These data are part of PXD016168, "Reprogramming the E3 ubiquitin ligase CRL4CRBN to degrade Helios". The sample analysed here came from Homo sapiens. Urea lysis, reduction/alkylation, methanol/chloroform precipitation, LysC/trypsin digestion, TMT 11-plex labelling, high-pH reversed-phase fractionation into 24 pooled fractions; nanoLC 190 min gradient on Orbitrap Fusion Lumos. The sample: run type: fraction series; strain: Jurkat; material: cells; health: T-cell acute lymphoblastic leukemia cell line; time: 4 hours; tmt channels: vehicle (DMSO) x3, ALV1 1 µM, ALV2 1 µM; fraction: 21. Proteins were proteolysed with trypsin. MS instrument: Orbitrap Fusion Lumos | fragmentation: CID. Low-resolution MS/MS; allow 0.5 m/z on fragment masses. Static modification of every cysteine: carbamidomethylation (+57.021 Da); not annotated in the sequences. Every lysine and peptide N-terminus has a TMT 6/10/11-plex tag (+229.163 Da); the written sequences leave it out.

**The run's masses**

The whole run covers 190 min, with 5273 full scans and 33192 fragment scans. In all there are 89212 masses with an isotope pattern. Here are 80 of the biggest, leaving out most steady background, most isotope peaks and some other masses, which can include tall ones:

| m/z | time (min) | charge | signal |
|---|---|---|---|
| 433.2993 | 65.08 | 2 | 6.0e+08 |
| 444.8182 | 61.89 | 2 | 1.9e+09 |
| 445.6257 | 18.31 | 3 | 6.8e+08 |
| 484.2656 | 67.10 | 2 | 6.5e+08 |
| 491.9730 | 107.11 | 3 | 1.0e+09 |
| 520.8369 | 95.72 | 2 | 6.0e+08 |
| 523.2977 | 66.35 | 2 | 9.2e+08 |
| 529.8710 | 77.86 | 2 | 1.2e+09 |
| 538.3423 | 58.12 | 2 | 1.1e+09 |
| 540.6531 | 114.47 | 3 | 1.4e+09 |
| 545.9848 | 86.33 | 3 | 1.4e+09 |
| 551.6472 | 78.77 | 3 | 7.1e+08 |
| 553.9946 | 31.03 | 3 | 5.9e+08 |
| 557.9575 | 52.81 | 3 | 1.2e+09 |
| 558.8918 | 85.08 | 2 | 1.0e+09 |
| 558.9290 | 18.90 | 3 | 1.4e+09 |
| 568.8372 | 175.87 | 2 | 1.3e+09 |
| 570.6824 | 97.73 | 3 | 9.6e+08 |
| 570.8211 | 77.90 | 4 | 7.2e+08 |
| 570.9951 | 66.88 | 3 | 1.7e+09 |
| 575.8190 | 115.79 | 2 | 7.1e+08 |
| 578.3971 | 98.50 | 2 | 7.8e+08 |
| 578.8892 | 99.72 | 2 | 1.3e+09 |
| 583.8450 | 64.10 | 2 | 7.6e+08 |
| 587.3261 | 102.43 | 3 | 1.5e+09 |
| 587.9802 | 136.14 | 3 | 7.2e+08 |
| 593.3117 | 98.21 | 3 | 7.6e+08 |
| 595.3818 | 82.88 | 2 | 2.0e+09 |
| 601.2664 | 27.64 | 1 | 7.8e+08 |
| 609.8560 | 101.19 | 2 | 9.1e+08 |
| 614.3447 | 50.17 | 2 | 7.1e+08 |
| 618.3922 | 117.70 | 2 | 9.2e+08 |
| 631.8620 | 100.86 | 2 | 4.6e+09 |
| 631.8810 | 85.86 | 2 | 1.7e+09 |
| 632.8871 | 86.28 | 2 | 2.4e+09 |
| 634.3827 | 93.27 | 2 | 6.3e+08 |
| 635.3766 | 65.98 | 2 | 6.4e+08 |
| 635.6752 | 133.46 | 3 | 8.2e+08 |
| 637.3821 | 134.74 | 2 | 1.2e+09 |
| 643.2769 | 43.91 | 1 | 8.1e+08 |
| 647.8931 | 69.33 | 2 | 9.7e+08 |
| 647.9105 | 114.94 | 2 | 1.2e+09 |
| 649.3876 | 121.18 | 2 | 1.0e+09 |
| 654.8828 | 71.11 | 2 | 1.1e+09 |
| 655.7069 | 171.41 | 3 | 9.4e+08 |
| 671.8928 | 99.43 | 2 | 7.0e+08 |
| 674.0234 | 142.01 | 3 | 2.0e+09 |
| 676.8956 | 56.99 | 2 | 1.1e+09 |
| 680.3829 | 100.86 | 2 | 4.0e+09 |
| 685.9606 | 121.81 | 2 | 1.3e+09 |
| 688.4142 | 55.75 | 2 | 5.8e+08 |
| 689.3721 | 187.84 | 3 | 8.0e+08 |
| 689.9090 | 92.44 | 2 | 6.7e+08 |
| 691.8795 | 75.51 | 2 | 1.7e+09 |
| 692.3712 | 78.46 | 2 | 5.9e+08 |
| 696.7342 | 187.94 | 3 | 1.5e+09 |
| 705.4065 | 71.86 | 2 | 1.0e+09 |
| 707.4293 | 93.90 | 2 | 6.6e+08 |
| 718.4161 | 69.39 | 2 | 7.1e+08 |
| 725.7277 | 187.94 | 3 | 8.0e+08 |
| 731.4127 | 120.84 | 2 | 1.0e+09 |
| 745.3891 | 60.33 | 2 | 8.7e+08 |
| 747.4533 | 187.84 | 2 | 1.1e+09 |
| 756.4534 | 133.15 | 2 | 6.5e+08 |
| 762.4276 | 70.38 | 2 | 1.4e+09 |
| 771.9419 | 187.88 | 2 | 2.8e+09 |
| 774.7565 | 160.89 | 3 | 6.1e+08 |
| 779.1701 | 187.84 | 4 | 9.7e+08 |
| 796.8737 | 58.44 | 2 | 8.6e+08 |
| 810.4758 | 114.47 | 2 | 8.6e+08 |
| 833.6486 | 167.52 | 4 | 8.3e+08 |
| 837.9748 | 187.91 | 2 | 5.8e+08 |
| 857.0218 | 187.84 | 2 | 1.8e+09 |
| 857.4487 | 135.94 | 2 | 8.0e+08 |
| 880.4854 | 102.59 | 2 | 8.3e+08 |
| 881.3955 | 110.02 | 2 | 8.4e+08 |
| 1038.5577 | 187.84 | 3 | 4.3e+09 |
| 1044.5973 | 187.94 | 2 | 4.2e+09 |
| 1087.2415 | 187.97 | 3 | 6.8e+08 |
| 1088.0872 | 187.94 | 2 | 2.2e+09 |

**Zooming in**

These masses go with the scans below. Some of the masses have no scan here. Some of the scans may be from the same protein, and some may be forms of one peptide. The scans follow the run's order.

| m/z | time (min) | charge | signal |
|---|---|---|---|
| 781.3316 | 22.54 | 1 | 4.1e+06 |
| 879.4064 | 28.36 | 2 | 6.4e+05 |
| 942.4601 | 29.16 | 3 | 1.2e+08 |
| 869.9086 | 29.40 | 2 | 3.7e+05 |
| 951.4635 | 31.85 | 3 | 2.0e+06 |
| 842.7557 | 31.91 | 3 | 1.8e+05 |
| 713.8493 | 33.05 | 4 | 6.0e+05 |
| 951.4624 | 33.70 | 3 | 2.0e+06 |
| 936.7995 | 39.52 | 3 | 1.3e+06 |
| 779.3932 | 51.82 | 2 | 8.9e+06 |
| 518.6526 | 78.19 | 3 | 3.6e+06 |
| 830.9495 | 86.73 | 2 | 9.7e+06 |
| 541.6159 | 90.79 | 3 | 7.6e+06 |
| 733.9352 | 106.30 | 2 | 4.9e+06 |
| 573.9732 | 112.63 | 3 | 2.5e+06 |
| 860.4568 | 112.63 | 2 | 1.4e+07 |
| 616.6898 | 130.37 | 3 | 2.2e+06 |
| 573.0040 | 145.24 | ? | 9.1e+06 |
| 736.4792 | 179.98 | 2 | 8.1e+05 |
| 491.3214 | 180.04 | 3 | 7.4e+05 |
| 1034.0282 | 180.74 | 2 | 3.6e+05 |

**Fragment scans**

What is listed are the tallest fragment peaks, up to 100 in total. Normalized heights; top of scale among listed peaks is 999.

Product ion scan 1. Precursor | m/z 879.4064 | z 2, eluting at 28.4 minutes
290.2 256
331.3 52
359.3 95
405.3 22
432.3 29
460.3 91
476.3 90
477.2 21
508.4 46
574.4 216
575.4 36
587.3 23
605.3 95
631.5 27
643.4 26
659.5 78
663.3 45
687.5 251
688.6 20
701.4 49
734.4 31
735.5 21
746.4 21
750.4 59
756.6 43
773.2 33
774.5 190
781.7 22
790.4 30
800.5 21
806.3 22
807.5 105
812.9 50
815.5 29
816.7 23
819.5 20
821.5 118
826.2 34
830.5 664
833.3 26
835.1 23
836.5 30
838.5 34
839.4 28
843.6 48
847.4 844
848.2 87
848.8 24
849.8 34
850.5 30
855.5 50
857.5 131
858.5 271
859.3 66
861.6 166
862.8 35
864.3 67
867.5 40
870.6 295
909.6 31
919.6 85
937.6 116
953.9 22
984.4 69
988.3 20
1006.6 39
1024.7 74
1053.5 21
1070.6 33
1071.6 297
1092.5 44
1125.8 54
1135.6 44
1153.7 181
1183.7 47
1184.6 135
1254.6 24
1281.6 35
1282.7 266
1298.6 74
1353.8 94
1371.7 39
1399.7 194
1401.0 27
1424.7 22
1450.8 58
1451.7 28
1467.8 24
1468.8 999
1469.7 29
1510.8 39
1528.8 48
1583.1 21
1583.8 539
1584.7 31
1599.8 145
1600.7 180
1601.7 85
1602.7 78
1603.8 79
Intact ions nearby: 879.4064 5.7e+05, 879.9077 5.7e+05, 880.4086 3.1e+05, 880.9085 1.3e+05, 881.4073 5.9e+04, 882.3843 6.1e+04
Candidate sequences:
  ETNISYSQ(+0.98)EADDR	high, 99%
Labelled peaks:
290.2 → y2
331.3 → a1
359.3 → b1
405.3 → y3
432.3 → a2
460.3 → b2
476.3 → y4
477.2 → y4 isotope
574.4 → b3
575.4 → b3 isotope
587.3 → y5-H2O
605.3 → y5
659.5 → a4
687.5 → b4
688.6 → b4 isotope
734.4 → y6
756.6 → b5-H2O
774.5 → b5
821.5 → y7
870.6 → parent-H2O^2+
909.6 → a6
919.6 → b6-H2O
937.6 → b6
984.4 → y8
1006.6 → b7-H2O
1024.7 → b7
1053.5 → y9-H2O
1071.6 → y9
1135.6 → b8-H2O
1153.7 → b8
1184.6 → y10
1281.6 → y11-NH3
1282.7 → b9
1298.6 → y11
1353.8 → b10
1399.7 → y12
1450.8 → b11-H2O
1468.8 → b11
1469.7 → b11 isotope
1583.8 → b12
1584.7 → b12 isotope

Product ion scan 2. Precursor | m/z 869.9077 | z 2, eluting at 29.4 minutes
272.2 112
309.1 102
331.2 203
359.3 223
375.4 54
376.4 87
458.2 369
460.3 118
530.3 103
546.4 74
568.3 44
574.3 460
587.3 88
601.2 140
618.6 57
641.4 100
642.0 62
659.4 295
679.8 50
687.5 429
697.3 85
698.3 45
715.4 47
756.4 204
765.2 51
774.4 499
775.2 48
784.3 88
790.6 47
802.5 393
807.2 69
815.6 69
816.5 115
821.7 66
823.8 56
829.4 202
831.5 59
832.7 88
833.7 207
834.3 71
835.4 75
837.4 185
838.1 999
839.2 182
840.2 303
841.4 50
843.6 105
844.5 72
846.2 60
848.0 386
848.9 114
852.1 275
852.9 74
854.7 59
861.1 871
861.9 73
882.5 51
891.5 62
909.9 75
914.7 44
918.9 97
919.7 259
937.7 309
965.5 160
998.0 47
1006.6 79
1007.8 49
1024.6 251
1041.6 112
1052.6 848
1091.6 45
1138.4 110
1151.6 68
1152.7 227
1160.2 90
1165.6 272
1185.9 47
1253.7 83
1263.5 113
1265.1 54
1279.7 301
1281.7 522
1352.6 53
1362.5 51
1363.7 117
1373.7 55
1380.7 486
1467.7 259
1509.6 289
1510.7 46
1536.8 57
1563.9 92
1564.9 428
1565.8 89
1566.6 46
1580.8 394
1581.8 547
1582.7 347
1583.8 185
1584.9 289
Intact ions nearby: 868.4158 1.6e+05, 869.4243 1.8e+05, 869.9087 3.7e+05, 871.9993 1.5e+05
Against scan 1, the neutral mass is about 19.00 Da lighter. Recurring here: that scan's b1, b2, b3, b4, b5, b6 and b7. Shifted by that mass: that scan's b12 to 1564.9, y6 to 715.4, y7 to 802.5, y8 to 965.5, y9 to 1052.6.
Candidate sequences:
  ETNISYSQEADD(-18.01)R	fairly high, 85%
Labelled peaks:
272.2 → y2
331.2 → a1
359.3 → b1
458.2 → y4
460.3 → b2
546.4 → a3
574.3 → b3
587.3 → y5
659.4 → a4
687.5 → b4
697.3 → y6-H2O
715.4 → y6
756.4 → b5-H2O
774.4 → b5
784.3 → y7-H2O
802.5 → y7
861.1 → parent-H2O^2+
919.7 → b6-H2O
937.7 → b6
965.5 → y8
1006.6 → b7-H2O
1007.8 → b7-H2O isotope
1024.6 → b7
1052.6 → y9
1152.7 → b8
1165.6 → y10
1253.7 → a9
1279.7 → y11
1281.7 → b9
1352.6 → b10
1363.7 → y12-NH3
1380.7 → y12
1467.7 → b11
1536.8 → a12
1564.9 → b12
1565.8 → b12 isotope

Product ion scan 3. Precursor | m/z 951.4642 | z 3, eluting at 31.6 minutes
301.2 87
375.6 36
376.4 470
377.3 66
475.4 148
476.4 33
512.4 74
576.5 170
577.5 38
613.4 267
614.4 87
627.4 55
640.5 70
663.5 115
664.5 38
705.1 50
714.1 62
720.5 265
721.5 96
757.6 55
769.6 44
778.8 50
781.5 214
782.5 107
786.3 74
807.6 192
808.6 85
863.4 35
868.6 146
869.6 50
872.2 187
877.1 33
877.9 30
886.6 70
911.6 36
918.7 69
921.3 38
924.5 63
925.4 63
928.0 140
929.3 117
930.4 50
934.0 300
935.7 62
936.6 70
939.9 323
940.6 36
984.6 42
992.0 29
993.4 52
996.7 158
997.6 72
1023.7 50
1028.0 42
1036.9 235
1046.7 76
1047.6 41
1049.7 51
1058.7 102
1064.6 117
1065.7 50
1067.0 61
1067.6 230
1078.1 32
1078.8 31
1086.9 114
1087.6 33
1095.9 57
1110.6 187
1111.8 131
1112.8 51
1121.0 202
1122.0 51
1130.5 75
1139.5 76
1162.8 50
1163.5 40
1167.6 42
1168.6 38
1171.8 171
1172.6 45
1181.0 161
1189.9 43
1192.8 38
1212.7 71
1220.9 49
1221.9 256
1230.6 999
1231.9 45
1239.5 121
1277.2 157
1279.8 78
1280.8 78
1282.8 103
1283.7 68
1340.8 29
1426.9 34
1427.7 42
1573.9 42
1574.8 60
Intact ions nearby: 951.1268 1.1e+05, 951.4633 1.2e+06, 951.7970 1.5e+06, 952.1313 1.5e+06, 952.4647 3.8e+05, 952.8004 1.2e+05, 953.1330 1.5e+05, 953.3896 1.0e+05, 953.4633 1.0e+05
Candidate sequences:
  APNTPASGANGDGSM(+15.99)SQT(+27.99)QSGSTVK	medium, 80%
  APNTPASGANGDGSM(+15.99)S(+27.99)QTQSGSTVK	very low, 5%
Same sequence; the site is what is uncertain.
Labelled peaks (first sequence):
301.2 → b1
376.4 → y1
377.3 → y1 isotope
475.4 → y2
476.4 → y2 isotope
512.4 → b3
576.5 → y3
577.5 → y3 isotope
613.4 → b4
614.4 → b4 isotope
663.5 → y4
664.5 → y4 isotope
720.5 → y5
721.5 → y5 isotope
757.6 → y12^2+
781.5 → b6
782.5 → b6 isotope
807.6 → y6
808.6 → y6 isotope
868.6 → b7
869.6 → b7 isotope
872.2 → y15^2+
929.3 → y16^2+
935.7 → y7
996.7 → b9
997.6 → b9 isotope
1023.7 → b19^2+
1036.9 → y19^2+
1046.7 → y8-H2O
1064.6 → y8
1065.7 → y8 isotope
1110.6 → b10
1111.8 → b10 isotope
1121.0 → y21^2+
1192.8 → y9
1239.5 → b24^2+
1279.8 → y10
1280.8 → y10 isotope
1282.8 → b12
1283.7 → b12 isotope
1573.9 → b15

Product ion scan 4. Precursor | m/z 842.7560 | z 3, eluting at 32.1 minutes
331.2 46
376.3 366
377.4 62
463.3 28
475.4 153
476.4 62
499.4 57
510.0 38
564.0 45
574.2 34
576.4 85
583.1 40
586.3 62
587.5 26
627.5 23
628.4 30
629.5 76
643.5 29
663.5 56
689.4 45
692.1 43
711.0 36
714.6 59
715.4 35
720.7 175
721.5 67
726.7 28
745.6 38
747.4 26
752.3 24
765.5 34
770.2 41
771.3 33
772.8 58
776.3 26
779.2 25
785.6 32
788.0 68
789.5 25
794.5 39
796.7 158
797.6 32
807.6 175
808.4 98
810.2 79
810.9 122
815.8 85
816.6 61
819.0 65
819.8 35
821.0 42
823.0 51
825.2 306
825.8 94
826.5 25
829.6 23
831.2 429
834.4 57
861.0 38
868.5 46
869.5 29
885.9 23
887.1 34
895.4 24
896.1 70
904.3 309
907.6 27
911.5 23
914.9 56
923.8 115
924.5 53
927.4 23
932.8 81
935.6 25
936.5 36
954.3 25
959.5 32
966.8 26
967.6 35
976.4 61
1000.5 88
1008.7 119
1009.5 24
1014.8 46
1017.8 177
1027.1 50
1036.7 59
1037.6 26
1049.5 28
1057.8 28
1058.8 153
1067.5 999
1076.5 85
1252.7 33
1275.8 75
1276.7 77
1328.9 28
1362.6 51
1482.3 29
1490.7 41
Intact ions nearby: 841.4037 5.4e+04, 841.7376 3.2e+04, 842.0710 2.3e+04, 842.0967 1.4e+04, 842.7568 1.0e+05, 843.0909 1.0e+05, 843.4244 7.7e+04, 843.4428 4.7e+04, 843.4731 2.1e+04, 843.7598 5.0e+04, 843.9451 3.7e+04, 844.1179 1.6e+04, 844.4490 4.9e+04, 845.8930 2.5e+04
Candidate sequences:
  TPASGANGDGSMSQTQSGSTVK	high, 99%
Labelled peaks:
331.2 → b1
376.3 → y1
377.4 → y1 isotope
475.4 → y2
476.4 → y2 isotope
499.4 → b3
576.4 → y3
586.3 → b4
587.5 → b4 isotope
643.5 → b5
663.5 → y4
714.6 → b6
715.4 → b6 isotope
720.7 → y5
721.5 → y5 isotope
796.7 → b15^2+
807.6 → y6
808.4 → y6 isotope
904.3 → b17^2+
923.8 → b18-H2O^2+
932.8 → b18^2+
935.6 → y7
1000.5 → b9
1017.8 → b20-H2O^2+
1036.7 → y8
1037.6 → y8 isotope
1076.5 → b21^2+
1362.6 → b13
1490.7 → b14

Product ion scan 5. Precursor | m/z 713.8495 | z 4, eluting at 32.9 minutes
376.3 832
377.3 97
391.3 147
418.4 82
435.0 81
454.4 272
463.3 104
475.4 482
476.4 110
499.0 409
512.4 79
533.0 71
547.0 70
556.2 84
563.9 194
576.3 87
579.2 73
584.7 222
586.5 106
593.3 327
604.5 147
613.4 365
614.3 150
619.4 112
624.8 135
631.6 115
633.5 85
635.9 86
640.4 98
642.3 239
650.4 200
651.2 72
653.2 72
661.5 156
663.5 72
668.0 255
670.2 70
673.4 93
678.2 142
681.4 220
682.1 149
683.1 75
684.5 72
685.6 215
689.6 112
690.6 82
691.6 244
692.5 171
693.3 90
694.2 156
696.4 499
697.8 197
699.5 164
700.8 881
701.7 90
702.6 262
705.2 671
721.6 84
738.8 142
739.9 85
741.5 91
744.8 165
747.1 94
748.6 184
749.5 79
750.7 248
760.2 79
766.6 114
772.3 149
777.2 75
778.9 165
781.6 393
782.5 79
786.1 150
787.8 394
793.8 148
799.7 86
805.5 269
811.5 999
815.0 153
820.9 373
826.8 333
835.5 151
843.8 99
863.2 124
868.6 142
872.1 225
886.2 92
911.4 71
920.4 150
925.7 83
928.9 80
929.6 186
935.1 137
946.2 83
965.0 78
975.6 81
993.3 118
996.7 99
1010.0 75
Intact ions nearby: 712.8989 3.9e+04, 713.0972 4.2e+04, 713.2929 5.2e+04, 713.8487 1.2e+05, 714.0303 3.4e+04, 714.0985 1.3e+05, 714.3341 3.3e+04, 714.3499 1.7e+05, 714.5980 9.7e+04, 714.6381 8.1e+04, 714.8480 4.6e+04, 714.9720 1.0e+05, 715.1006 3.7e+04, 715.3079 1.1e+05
Candidate sequences:
  APNTPASGANGDGSM(+15.99)SQTQSGST(+27.99)VK	low, 55%
  APNTPASGANGDGSM(+15.99)SQTQSGS(+27.99)TVK	very low, 30%
Same sequence; the site is what is uncertain.
Labelled peaks (first sequence):
376.3 → y1
377.3 → y1 isotope
475.4 → y2
476.4 → y2 isotope
512.4 → b3
533.0 → y8^2+
604.5 → y3
613.4 → b4
614.3 → b4 isotope
673.4 → y4-H2O
748.6 → y5
749.5 → y5 isotope
781.6 → b6
782.5 → b6 isotope
786.1 → y13^2+
787.8 → b15^2+
835.5 → y6
868.6 → b7
872.1 → y15^2+
996.7 → b9

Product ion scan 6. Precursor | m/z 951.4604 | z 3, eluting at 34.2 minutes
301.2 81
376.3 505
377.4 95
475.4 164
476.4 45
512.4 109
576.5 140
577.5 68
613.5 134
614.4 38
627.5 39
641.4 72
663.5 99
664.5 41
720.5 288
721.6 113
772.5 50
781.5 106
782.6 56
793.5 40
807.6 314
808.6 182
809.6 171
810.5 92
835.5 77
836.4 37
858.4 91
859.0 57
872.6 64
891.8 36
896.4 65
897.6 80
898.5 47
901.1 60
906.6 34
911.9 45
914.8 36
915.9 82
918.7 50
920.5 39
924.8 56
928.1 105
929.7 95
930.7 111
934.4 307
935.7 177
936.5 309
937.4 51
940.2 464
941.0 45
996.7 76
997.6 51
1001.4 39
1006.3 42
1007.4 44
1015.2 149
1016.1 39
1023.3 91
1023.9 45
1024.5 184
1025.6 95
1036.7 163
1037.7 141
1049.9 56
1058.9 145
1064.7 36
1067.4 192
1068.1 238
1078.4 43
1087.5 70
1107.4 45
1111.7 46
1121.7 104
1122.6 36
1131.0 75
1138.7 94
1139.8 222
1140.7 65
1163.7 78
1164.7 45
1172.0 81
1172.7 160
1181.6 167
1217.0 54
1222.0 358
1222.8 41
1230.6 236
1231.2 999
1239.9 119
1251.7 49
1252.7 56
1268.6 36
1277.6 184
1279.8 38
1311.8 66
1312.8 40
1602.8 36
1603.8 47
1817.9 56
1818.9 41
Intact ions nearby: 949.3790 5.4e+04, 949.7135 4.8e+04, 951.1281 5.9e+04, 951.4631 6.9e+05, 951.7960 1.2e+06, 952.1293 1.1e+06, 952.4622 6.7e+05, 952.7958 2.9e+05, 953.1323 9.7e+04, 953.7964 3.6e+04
Compared with scan 4, this peptide measures about 326.11 Da heavier. Recurring here: scan 4's y1, y2, y3, y4, y5, y6, y7 and y8. Shifted by that mass, divided by the ion's charge: that scan's b17^2+ to 1067.4 (b20^2+ here).
Candidate sequences:
  APNTPAS(+27.99)GANGDGSM(+15.99)SQTQSGSTVK	low, 50%
  APNT(+27.99)PASGANGDGSM(+15.99)SQTQSGSTVK	very low, 35%
Same sequence; the site is what is uncertain.
Labelled peaks (first sequence):
301.2 → b1
376.3 → y1
377.4 → y1 isotope
475.4 → y2
476.4 → y2 isotope
512.4 → b3
576.5 → y3
577.5 → y3 isotope
613.5 → b4
614.4 → b4 isotope
663.5 → y4
664.5 → y4 isotope
720.5 → y5
721.6 → y5 isotope
781.5 → b6
782.6 → b6 isotope
807.6 → y6
808.6 → y6 isotope
858.4 → y15^2+
896.4 → b7
935.7 → y7
936.5 → b8-NH3
937.4 → b8-NH3 isotope
1024.5 → b9
1025.6 → b9 isotope
1036.7 → y8
1067.4 → b20^2+
1121.7 → b10-NH3
1122.6 → b10-NH3 isotope
1138.7 → b10
1251.7 → y10

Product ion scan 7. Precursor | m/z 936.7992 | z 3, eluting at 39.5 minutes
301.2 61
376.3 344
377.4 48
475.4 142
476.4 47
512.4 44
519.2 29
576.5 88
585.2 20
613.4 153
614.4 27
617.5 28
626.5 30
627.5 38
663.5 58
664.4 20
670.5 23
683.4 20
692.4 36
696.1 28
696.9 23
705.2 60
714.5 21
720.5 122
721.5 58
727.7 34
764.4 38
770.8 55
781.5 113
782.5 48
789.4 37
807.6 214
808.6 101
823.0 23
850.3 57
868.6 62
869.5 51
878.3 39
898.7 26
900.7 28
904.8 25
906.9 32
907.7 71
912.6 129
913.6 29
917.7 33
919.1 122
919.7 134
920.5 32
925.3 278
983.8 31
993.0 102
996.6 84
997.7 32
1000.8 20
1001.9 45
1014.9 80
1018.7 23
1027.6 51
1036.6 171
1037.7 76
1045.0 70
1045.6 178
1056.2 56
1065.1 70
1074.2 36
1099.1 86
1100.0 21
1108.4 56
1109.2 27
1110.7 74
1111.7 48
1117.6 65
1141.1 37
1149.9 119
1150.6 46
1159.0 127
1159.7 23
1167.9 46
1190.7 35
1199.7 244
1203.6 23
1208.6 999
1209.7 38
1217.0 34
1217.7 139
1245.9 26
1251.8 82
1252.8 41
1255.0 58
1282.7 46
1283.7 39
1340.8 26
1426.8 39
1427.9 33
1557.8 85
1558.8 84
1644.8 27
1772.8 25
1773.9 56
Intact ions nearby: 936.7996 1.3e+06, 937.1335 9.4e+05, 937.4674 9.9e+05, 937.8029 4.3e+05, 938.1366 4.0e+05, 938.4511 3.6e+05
Against scan 4, this peptide measures about 282.13 Da heavier. Shared peaks include that scan's y1, y2, y3, y4, y5, y6 and y8. Moved by the same mass: scan 4's b1 to 613.4 (b4 here), b3 to 781.5 (b6 here), b4 to 868.6 (b7 here), b6 to 996.6 (b9 here), b9 to 1282.7 (b12 here).
Candidate sequences:
  APNTPASGANGDGSMSQTQSGSTVK	high, 99%
Labelled peaks:
301.2 → b1
376.3 → y1
377.4 → y1 isotope
475.4 → y2
476.4 → y2 isotope
512.4 → b3
576.5 → y3
613.4 → b4
614.4 → b4 isotope
663.5 → y4
664.4 → y4 isotope
670.5 → b13^2+
720.5 → y5
721.5 → y5 isotope
781.5 → b6
782.5 → b6 isotope
807.6 → y6
808.6 → y6 isotope
823.0 → b16^2+
868.6 → b7
917.7 → y7-H2O
996.6 → b9
997.7 → b9 isotope
1018.7 → y8-H2O
1036.6 → y8
1037.7 → y8 isotope
1110.7 → b10
1111.7 → b10 isotope
1251.8 → y10
1252.8 → y10 isotope
1282.7 → b12
1283.7 → b12 isotope
1426.8 → b14
1427.9 → b14 isotope
1557.8 → b15
1558.8 → b15 isotope
1644.8 → b16
1772.8 → b17

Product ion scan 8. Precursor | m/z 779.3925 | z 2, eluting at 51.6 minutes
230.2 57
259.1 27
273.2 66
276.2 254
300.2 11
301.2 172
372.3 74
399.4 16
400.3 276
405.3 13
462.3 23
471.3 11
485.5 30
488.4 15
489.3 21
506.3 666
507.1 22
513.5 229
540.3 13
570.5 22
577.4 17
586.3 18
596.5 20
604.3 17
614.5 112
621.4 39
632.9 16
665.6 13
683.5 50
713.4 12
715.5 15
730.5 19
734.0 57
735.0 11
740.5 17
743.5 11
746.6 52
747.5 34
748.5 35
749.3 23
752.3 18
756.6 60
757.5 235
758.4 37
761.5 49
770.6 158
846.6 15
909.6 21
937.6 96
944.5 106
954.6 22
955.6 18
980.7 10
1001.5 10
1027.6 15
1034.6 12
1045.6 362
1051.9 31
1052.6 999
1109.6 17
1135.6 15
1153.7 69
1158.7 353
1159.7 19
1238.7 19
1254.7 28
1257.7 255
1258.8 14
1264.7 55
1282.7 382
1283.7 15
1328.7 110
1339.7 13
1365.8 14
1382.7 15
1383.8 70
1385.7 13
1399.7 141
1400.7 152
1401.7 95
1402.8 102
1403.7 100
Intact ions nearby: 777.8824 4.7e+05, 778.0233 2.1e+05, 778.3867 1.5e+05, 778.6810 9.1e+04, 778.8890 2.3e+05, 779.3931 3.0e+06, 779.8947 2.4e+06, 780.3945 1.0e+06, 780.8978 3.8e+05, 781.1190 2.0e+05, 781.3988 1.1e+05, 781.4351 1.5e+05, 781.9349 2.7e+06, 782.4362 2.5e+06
Candidate sequences:
  AVITCYDTETR	high, 99%
Labelled peaks:
273.2 → a1
276.2 → y2
301.2 → b1
372.3 → a2
400.3 → b2
405.3 → y3
485.5 → a3
489.3 → y4-NH3
506.3 → y4
513.5 → b3
614.5 → b4
621.4 → y5
746.6 → a5
756.6 → b5-H2O
757.5 → b5-NH3
758.4 → b5-NH3 isotope
770.6 → parent-H2O^2+
909.6 → a6
937.6 → b6
944.5 → y7
1045.6 → y8
1052.6 → b7
1153.7 → b8
1158.7 → y9
1159.7 → y9 isotope
1254.7 → a9
1257.7 → y10
1258.8 → y10 isotope
1264.7 → b9-H2O
1282.7 → b9
1283.7 → b9 isotope
1383.8 → b10

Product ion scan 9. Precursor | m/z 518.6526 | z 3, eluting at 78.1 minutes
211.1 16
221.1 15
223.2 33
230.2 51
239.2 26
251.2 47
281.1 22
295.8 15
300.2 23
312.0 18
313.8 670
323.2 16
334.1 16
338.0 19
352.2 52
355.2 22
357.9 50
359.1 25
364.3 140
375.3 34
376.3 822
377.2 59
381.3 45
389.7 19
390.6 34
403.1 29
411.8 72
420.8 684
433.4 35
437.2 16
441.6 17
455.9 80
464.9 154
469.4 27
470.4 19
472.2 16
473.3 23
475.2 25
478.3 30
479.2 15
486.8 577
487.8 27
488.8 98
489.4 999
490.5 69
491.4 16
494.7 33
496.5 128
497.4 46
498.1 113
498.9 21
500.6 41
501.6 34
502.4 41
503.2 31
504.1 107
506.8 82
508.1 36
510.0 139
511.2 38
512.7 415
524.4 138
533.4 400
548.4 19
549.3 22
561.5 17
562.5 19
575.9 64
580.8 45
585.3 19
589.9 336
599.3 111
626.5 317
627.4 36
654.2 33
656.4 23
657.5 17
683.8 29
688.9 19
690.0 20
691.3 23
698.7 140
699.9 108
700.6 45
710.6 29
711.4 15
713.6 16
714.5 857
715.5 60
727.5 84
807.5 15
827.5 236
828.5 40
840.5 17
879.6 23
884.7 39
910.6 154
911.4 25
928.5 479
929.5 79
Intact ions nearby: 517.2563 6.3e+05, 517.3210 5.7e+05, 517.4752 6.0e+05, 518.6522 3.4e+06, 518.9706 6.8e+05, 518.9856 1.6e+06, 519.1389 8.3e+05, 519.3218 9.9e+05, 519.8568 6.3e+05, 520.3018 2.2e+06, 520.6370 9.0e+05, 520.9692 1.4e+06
Candidate sequences:
  QQLDLTHLK	high, 99%
Labelled peaks:
313.8 → y3^2+
364.3 → y4^2+
376.3 → y1
377.2 → y1 isotope
420.8 → y5^2+
464.9 → b6^2+
489.4 → y2
490.5 → y2 isotope
512.7 → parent-H2O^3+
524.4 → b7-H2O^2+
533.4 → b7^2+
589.9 → b8^2+
626.5 → y3
627.4 → y3 isotope
714.5 → b4
715.5 → b4 isotope
727.5 → y4
827.5 → b5
828.5 → b5 isotope
910.6 → b6-H2O
911.4 → b6-H2O isotope
928.5 → b6
929.5 → b6 isotope

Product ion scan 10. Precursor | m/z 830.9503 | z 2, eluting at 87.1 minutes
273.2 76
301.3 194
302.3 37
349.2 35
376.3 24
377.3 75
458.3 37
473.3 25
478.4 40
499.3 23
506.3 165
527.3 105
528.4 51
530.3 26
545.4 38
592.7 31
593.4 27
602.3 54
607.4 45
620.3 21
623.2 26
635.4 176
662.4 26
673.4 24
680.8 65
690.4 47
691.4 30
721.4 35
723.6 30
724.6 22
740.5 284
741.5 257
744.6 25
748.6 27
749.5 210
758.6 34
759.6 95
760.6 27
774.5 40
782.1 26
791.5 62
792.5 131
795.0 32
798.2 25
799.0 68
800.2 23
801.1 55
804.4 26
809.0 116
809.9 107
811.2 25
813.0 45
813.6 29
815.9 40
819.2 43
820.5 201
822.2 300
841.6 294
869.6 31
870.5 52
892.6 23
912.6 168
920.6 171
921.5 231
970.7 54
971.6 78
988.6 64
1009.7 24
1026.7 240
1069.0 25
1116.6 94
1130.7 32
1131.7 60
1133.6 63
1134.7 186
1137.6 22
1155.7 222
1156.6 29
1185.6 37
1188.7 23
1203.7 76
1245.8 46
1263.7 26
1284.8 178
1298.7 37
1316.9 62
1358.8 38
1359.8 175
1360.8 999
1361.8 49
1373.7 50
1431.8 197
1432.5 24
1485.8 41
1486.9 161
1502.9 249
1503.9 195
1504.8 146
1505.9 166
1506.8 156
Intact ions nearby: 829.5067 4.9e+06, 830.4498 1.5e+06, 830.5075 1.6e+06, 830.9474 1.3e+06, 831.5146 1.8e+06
Candidate sequences:
  FEENAPAQSIGIR	high, 99%
Labelled peaks:
349.2 → a1
377.3 → b1
458.3 → y4
478.4 → a2
506.3 → b2
527.3 → y5-H2O
545.4 → y5
607.4 → a3
635.4 → b3
673.4 → y6
721.4 → a4
744.6 → y7
749.5 → b4
792.5 → a5
820.5 → b5
822.2 → parent-H2O^2+
841.6 → y8
912.6 → y9
971.6 → b7-NH3
988.6 → b7
1009.7 → y10-NH3
1026.7 → y10
1116.6 → b8
1137.6 → y11-H2O
1155.7 → y11
1156.6 → y11 isotope
1185.6 → b9-H2O
1203.7 → b9
1284.8 → y12
1298.7 → b10-H2O
1316.9 → b10
1373.7 → b11
1486.9 → b12

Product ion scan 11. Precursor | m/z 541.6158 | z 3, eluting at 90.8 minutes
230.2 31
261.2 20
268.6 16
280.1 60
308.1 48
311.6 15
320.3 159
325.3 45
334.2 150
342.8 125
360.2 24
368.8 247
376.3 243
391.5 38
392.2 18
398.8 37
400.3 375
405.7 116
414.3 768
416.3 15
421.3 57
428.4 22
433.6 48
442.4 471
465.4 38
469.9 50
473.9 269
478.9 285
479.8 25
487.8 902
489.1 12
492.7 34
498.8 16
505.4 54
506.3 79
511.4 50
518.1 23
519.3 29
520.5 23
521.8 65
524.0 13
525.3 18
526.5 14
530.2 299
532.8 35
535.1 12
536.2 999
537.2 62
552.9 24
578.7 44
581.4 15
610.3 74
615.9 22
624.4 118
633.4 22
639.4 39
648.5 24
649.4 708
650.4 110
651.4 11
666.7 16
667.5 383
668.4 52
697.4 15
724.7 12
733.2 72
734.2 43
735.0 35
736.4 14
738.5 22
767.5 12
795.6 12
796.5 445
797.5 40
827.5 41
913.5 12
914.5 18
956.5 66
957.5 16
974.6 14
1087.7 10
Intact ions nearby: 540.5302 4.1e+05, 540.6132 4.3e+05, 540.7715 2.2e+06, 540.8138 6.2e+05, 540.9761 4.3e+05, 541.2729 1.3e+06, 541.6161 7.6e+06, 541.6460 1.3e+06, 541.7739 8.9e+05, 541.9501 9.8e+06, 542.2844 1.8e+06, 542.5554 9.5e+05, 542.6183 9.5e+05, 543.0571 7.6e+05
Candidate sequences:
  WNHCFLCK	high, 99%
Labelled peaks:
334.2 → b3^2+
376.3 → y1
398.8 → y4^2+
405.7 → b4-NH3^2+ or b4-H2O^2+
414.3 → b4^2+
478.9 → y5^2+ or b5-H2O^2+
487.8 → b5^2+
519.3 → y2-NH3
530.2 → b2
624.4 → b7^2+
639.4 → a3
649.4 → y3
650.4 → y3 isotope
667.5 → b3
668.4 → b3 isotope
796.5 → y4
797.5 → y4 isotope
827.5 → b4

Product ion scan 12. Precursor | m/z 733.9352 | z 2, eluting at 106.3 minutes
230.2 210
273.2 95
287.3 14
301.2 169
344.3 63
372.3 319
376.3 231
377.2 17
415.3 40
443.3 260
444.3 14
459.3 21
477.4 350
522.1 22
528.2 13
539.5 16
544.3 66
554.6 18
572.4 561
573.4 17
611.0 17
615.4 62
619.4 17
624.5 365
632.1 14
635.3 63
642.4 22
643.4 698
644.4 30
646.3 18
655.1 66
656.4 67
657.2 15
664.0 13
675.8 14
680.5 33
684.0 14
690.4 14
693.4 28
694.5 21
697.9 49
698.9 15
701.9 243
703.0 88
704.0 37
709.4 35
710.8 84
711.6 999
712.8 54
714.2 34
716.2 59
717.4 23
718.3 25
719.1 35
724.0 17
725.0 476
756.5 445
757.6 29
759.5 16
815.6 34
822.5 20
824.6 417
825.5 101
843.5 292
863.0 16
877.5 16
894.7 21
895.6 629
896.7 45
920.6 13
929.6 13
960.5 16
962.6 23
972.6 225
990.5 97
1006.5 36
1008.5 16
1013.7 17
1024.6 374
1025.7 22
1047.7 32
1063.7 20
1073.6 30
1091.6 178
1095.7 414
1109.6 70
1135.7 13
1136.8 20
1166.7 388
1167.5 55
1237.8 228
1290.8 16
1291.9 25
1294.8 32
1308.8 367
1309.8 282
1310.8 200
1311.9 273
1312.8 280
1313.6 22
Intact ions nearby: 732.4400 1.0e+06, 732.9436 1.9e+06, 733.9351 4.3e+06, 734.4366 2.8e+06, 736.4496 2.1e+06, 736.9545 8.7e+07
Candidate sequences:
  AAAEALSFTK	high, 99%
Labelled peaks:
273.2 → a1
301.2 → b1
344.3 → a2
372.3 → b2
376.3 → y1
377.2 → y1 isotope
415.3 → a3
443.3 → b3
444.3 → b3 isotope
459.3 → y2-H2O
477.4 → y2
544.3 → a4
572.4 → b4
573.4 → b4 isotope
615.4 → a5
624.5 → y3
643.4 → b5
644.4 → b5 isotope
711.6 → y4
725.0 → parent-H2O^2+
756.5 → b6
757.6 → b6 isotope
815.6 → a7
824.6 → y5
843.5 → b7
895.6 → y6
896.7 → y6 isotope
962.6 → a8
972.6 → b8-H2O
990.5 → b8
1006.5 → y7-H2O
1024.6 → y7
1025.7 → y7 isotope
1063.7 → a9
1073.6 → b9-H2O
1091.6 → b9
1095.7 → y8
1166.7 → y9

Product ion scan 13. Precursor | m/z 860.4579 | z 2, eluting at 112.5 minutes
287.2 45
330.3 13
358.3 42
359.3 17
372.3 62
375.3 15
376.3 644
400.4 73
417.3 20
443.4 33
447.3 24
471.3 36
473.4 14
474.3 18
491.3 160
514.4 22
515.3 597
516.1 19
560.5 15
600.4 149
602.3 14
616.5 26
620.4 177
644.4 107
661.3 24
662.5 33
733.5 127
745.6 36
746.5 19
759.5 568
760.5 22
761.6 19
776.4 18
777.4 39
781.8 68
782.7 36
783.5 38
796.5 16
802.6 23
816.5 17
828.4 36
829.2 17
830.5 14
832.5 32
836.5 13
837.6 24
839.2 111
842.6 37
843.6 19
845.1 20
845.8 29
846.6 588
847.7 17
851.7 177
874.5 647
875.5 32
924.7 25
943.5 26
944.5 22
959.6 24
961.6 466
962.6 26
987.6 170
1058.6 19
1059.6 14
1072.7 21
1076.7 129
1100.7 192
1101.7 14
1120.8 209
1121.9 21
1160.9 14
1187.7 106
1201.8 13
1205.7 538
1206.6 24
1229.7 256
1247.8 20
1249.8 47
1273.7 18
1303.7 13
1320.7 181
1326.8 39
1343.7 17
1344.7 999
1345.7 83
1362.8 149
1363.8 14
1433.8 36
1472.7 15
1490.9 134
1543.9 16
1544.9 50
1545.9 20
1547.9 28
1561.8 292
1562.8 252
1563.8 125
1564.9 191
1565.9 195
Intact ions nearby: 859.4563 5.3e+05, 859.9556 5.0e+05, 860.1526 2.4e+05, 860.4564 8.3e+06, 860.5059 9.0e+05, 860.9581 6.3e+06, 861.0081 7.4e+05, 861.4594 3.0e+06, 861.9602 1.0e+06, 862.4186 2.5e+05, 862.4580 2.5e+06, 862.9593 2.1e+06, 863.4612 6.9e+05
Candidate sequences:
  GIDEDDLLEDK	high, 99%
Labelled peaks:
287.2 → b1
358.3 → y1-H2O
372.3 → a2
376.3 → y1
400.4 → b2
491.3 → y2
515.3 → b3
616.5 → a4
620.4 → y3
644.4 → b4
733.5 → y4
759.5 → b5
760.5 → b5 isotope
846.6 → y5
847.7 → y5 isotope
851.7 → parent-H2O^2+
874.5 → b6
875.5 → b6 isotope
943.5 → y6-H2O
959.6 → a7
961.6 → y6
962.6 → y6 isotope
987.6 → b7
1072.7 → a8
1076.7 → y7
1100.7 → b8
1101.7 → b8 isotope
1187.7 → y8-H2O
1205.7 → y8
1206.6 → y8 isotope
1229.7 → b9
1320.7 → y9
1326.8 → b10-H2O
1344.7 → b10
1345.7 → b10 isotope
1433.8 → y10

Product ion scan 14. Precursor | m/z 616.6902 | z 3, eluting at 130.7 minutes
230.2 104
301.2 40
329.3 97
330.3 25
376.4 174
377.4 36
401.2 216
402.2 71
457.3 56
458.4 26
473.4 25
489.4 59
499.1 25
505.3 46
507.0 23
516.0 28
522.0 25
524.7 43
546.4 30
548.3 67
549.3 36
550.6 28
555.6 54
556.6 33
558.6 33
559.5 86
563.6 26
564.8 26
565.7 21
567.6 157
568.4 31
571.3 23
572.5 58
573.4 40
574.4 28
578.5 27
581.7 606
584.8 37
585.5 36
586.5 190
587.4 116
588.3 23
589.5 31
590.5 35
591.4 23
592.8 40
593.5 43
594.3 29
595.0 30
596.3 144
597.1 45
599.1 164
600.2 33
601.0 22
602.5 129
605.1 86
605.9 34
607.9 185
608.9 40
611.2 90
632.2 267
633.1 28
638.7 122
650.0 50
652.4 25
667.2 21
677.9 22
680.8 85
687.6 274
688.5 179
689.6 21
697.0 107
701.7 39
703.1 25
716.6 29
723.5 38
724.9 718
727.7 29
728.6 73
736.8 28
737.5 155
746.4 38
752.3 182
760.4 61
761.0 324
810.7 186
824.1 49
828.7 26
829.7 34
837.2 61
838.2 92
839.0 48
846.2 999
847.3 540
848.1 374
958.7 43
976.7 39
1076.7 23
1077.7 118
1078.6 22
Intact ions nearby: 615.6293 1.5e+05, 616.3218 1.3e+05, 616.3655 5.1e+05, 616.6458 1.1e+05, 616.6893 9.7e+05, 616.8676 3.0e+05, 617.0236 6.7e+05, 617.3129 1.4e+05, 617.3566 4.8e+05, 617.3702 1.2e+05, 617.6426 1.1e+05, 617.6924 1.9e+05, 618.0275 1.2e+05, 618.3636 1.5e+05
Candidate sequences: not identified

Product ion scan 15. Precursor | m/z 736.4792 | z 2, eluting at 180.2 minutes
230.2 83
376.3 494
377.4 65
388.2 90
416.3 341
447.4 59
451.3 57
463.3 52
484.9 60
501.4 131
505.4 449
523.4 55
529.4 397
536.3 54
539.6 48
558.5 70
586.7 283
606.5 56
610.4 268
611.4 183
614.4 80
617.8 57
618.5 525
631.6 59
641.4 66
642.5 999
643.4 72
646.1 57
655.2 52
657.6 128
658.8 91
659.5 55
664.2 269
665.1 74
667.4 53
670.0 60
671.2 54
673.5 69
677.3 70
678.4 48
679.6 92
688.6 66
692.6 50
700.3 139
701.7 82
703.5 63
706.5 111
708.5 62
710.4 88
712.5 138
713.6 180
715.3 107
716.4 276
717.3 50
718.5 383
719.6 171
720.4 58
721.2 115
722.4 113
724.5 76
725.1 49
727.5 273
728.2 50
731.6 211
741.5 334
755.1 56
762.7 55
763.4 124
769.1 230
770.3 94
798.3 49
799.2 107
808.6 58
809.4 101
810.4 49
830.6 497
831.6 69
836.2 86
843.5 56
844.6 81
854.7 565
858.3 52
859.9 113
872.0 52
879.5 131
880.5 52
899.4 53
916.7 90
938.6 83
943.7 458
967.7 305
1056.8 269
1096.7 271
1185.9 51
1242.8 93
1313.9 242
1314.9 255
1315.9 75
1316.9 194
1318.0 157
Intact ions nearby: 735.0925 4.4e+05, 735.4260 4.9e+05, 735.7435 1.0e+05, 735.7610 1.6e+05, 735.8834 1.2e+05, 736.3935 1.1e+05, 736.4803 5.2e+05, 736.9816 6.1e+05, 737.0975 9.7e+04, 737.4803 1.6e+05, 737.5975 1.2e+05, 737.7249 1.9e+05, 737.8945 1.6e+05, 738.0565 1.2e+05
Candidate sequences:
  GEILVIIEK	fairly high, 85%
Labelled peaks:
376.3 → y1
377.4 → y1 isotope
388.2 → a2
416.3 → b2
501.4 → a3
505.4 → y2
529.4 → b3
618.5 → y3
642.5 → b4
643.4 → b4 isotope
713.6 → y4-H2O or a5
727.5 → parent-H2O^2+
731.6 → y4
741.5 → b5
830.6 → y5
831.6 → y5 isotope
854.7 → b6
943.7 → y6
967.7 → b7
1056.8 → y7
1096.7 → b8
1185.9 → y8

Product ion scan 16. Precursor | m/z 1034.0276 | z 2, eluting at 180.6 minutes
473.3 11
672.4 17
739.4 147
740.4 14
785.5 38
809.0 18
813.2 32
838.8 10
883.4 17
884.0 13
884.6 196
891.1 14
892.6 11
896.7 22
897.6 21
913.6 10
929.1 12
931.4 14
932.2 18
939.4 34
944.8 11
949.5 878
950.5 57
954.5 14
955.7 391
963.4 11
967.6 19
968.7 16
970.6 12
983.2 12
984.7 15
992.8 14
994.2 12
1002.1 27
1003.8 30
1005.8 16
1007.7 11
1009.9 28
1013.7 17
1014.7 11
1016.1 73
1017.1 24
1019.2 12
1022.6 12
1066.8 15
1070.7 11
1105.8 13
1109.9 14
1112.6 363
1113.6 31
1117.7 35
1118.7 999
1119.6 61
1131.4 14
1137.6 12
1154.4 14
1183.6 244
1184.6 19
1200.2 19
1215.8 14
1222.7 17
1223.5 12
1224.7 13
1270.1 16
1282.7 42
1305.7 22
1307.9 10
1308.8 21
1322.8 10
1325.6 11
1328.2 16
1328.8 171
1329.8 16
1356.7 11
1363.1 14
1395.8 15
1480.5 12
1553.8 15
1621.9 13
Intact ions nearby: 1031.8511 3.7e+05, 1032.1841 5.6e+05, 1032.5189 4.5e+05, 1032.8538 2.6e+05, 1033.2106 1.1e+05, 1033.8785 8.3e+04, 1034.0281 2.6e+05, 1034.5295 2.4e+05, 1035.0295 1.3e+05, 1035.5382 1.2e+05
Candidate sequences:
  DTPELVAYPLPQASSSY	high, 99%
Labelled peaks:
739.4 → y7
740.4 → y7 isotope
785.5 → b5
884.6 → b6
949.5 → y9
950.5 → y9 isotope
955.7 → b7
1112.6 → y10
1113.6 → y10 isotope
1118.7 → b8
1119.6 → b8 isotope
1183.6 → y11
1184.6 → y11 isotope
1282.7 → y12
1328.8 → b10
1329.8 → b10 isotope

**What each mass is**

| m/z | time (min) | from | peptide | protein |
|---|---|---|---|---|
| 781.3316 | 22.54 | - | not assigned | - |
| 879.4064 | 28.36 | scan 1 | ETNISYSQ(+0.98)EADDR | AGPS |
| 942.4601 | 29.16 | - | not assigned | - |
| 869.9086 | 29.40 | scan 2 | ETNISYSQEADD(-18.01)R | AGPS |
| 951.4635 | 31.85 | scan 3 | APNTPASGANGDGSM(+15.99)SQT(+27.99)QSGSTVK (site uncertain) | Protease 1 (P15636) of Achromobacter lyticus, a contaminant |
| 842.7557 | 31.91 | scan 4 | TPASGANGDGSMSQTQSGSTVK | Protease 1 (P15636) of Achromobacter lyticus, a contaminant |
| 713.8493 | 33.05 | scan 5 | APNTPASGANGDGSM(+15.99)SQTQSGST(+27.99)VK (site uncertain) | Protease 1 (P15636) of Achromobacter lyticus, a contaminant |
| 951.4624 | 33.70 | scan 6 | APNTPAS(+27.99)GANGDGSM(+15.99)SQTQSGSTVK (site uncertain) | Protease 1 (P15636) of Achromobacter lyticus, a contaminant |
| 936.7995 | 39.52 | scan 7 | APNTPASGANGDGSMSQTQSGSTVK | Protease 1 (P15636) of Achromobacter lyticus, a contaminant |
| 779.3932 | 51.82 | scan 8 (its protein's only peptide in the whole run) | AVITCYDTETR | KLHL11 (rests on one peptide) |
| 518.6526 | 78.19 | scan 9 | QQLDLTHLK | ABCE1 |
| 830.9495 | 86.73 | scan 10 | FEENAPAQSIGIR | MICAL3 |
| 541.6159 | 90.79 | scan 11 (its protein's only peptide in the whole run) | WNHCFLCK | ZCCHC4 (rests on one peptide) |
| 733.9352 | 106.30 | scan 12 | AAAEALSFTK | ATAD5 |
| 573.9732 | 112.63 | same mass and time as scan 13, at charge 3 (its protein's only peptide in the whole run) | GIDEDDLLEDK | SUPT3H (rests on one peptide) |
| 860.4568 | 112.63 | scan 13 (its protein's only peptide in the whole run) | GIDEDDLLEDK | SUPT3H (rests on one peptide) |
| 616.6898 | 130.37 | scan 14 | not assigned | - |
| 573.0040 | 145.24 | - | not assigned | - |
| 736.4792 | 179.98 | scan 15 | GEILVIIEK | - |
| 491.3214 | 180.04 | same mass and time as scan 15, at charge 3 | GEILVIIEK | - |
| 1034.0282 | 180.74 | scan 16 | DTPELVAYPLPQASSSY | HNRNPLL |

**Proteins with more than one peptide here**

- Scans 3, 4, 5, 6 and 7: 2 peptides of Protease 1 (P15636, Achromobacter lyticus), a common contaminant. These scans cover residues 287-311 of its 653 residues.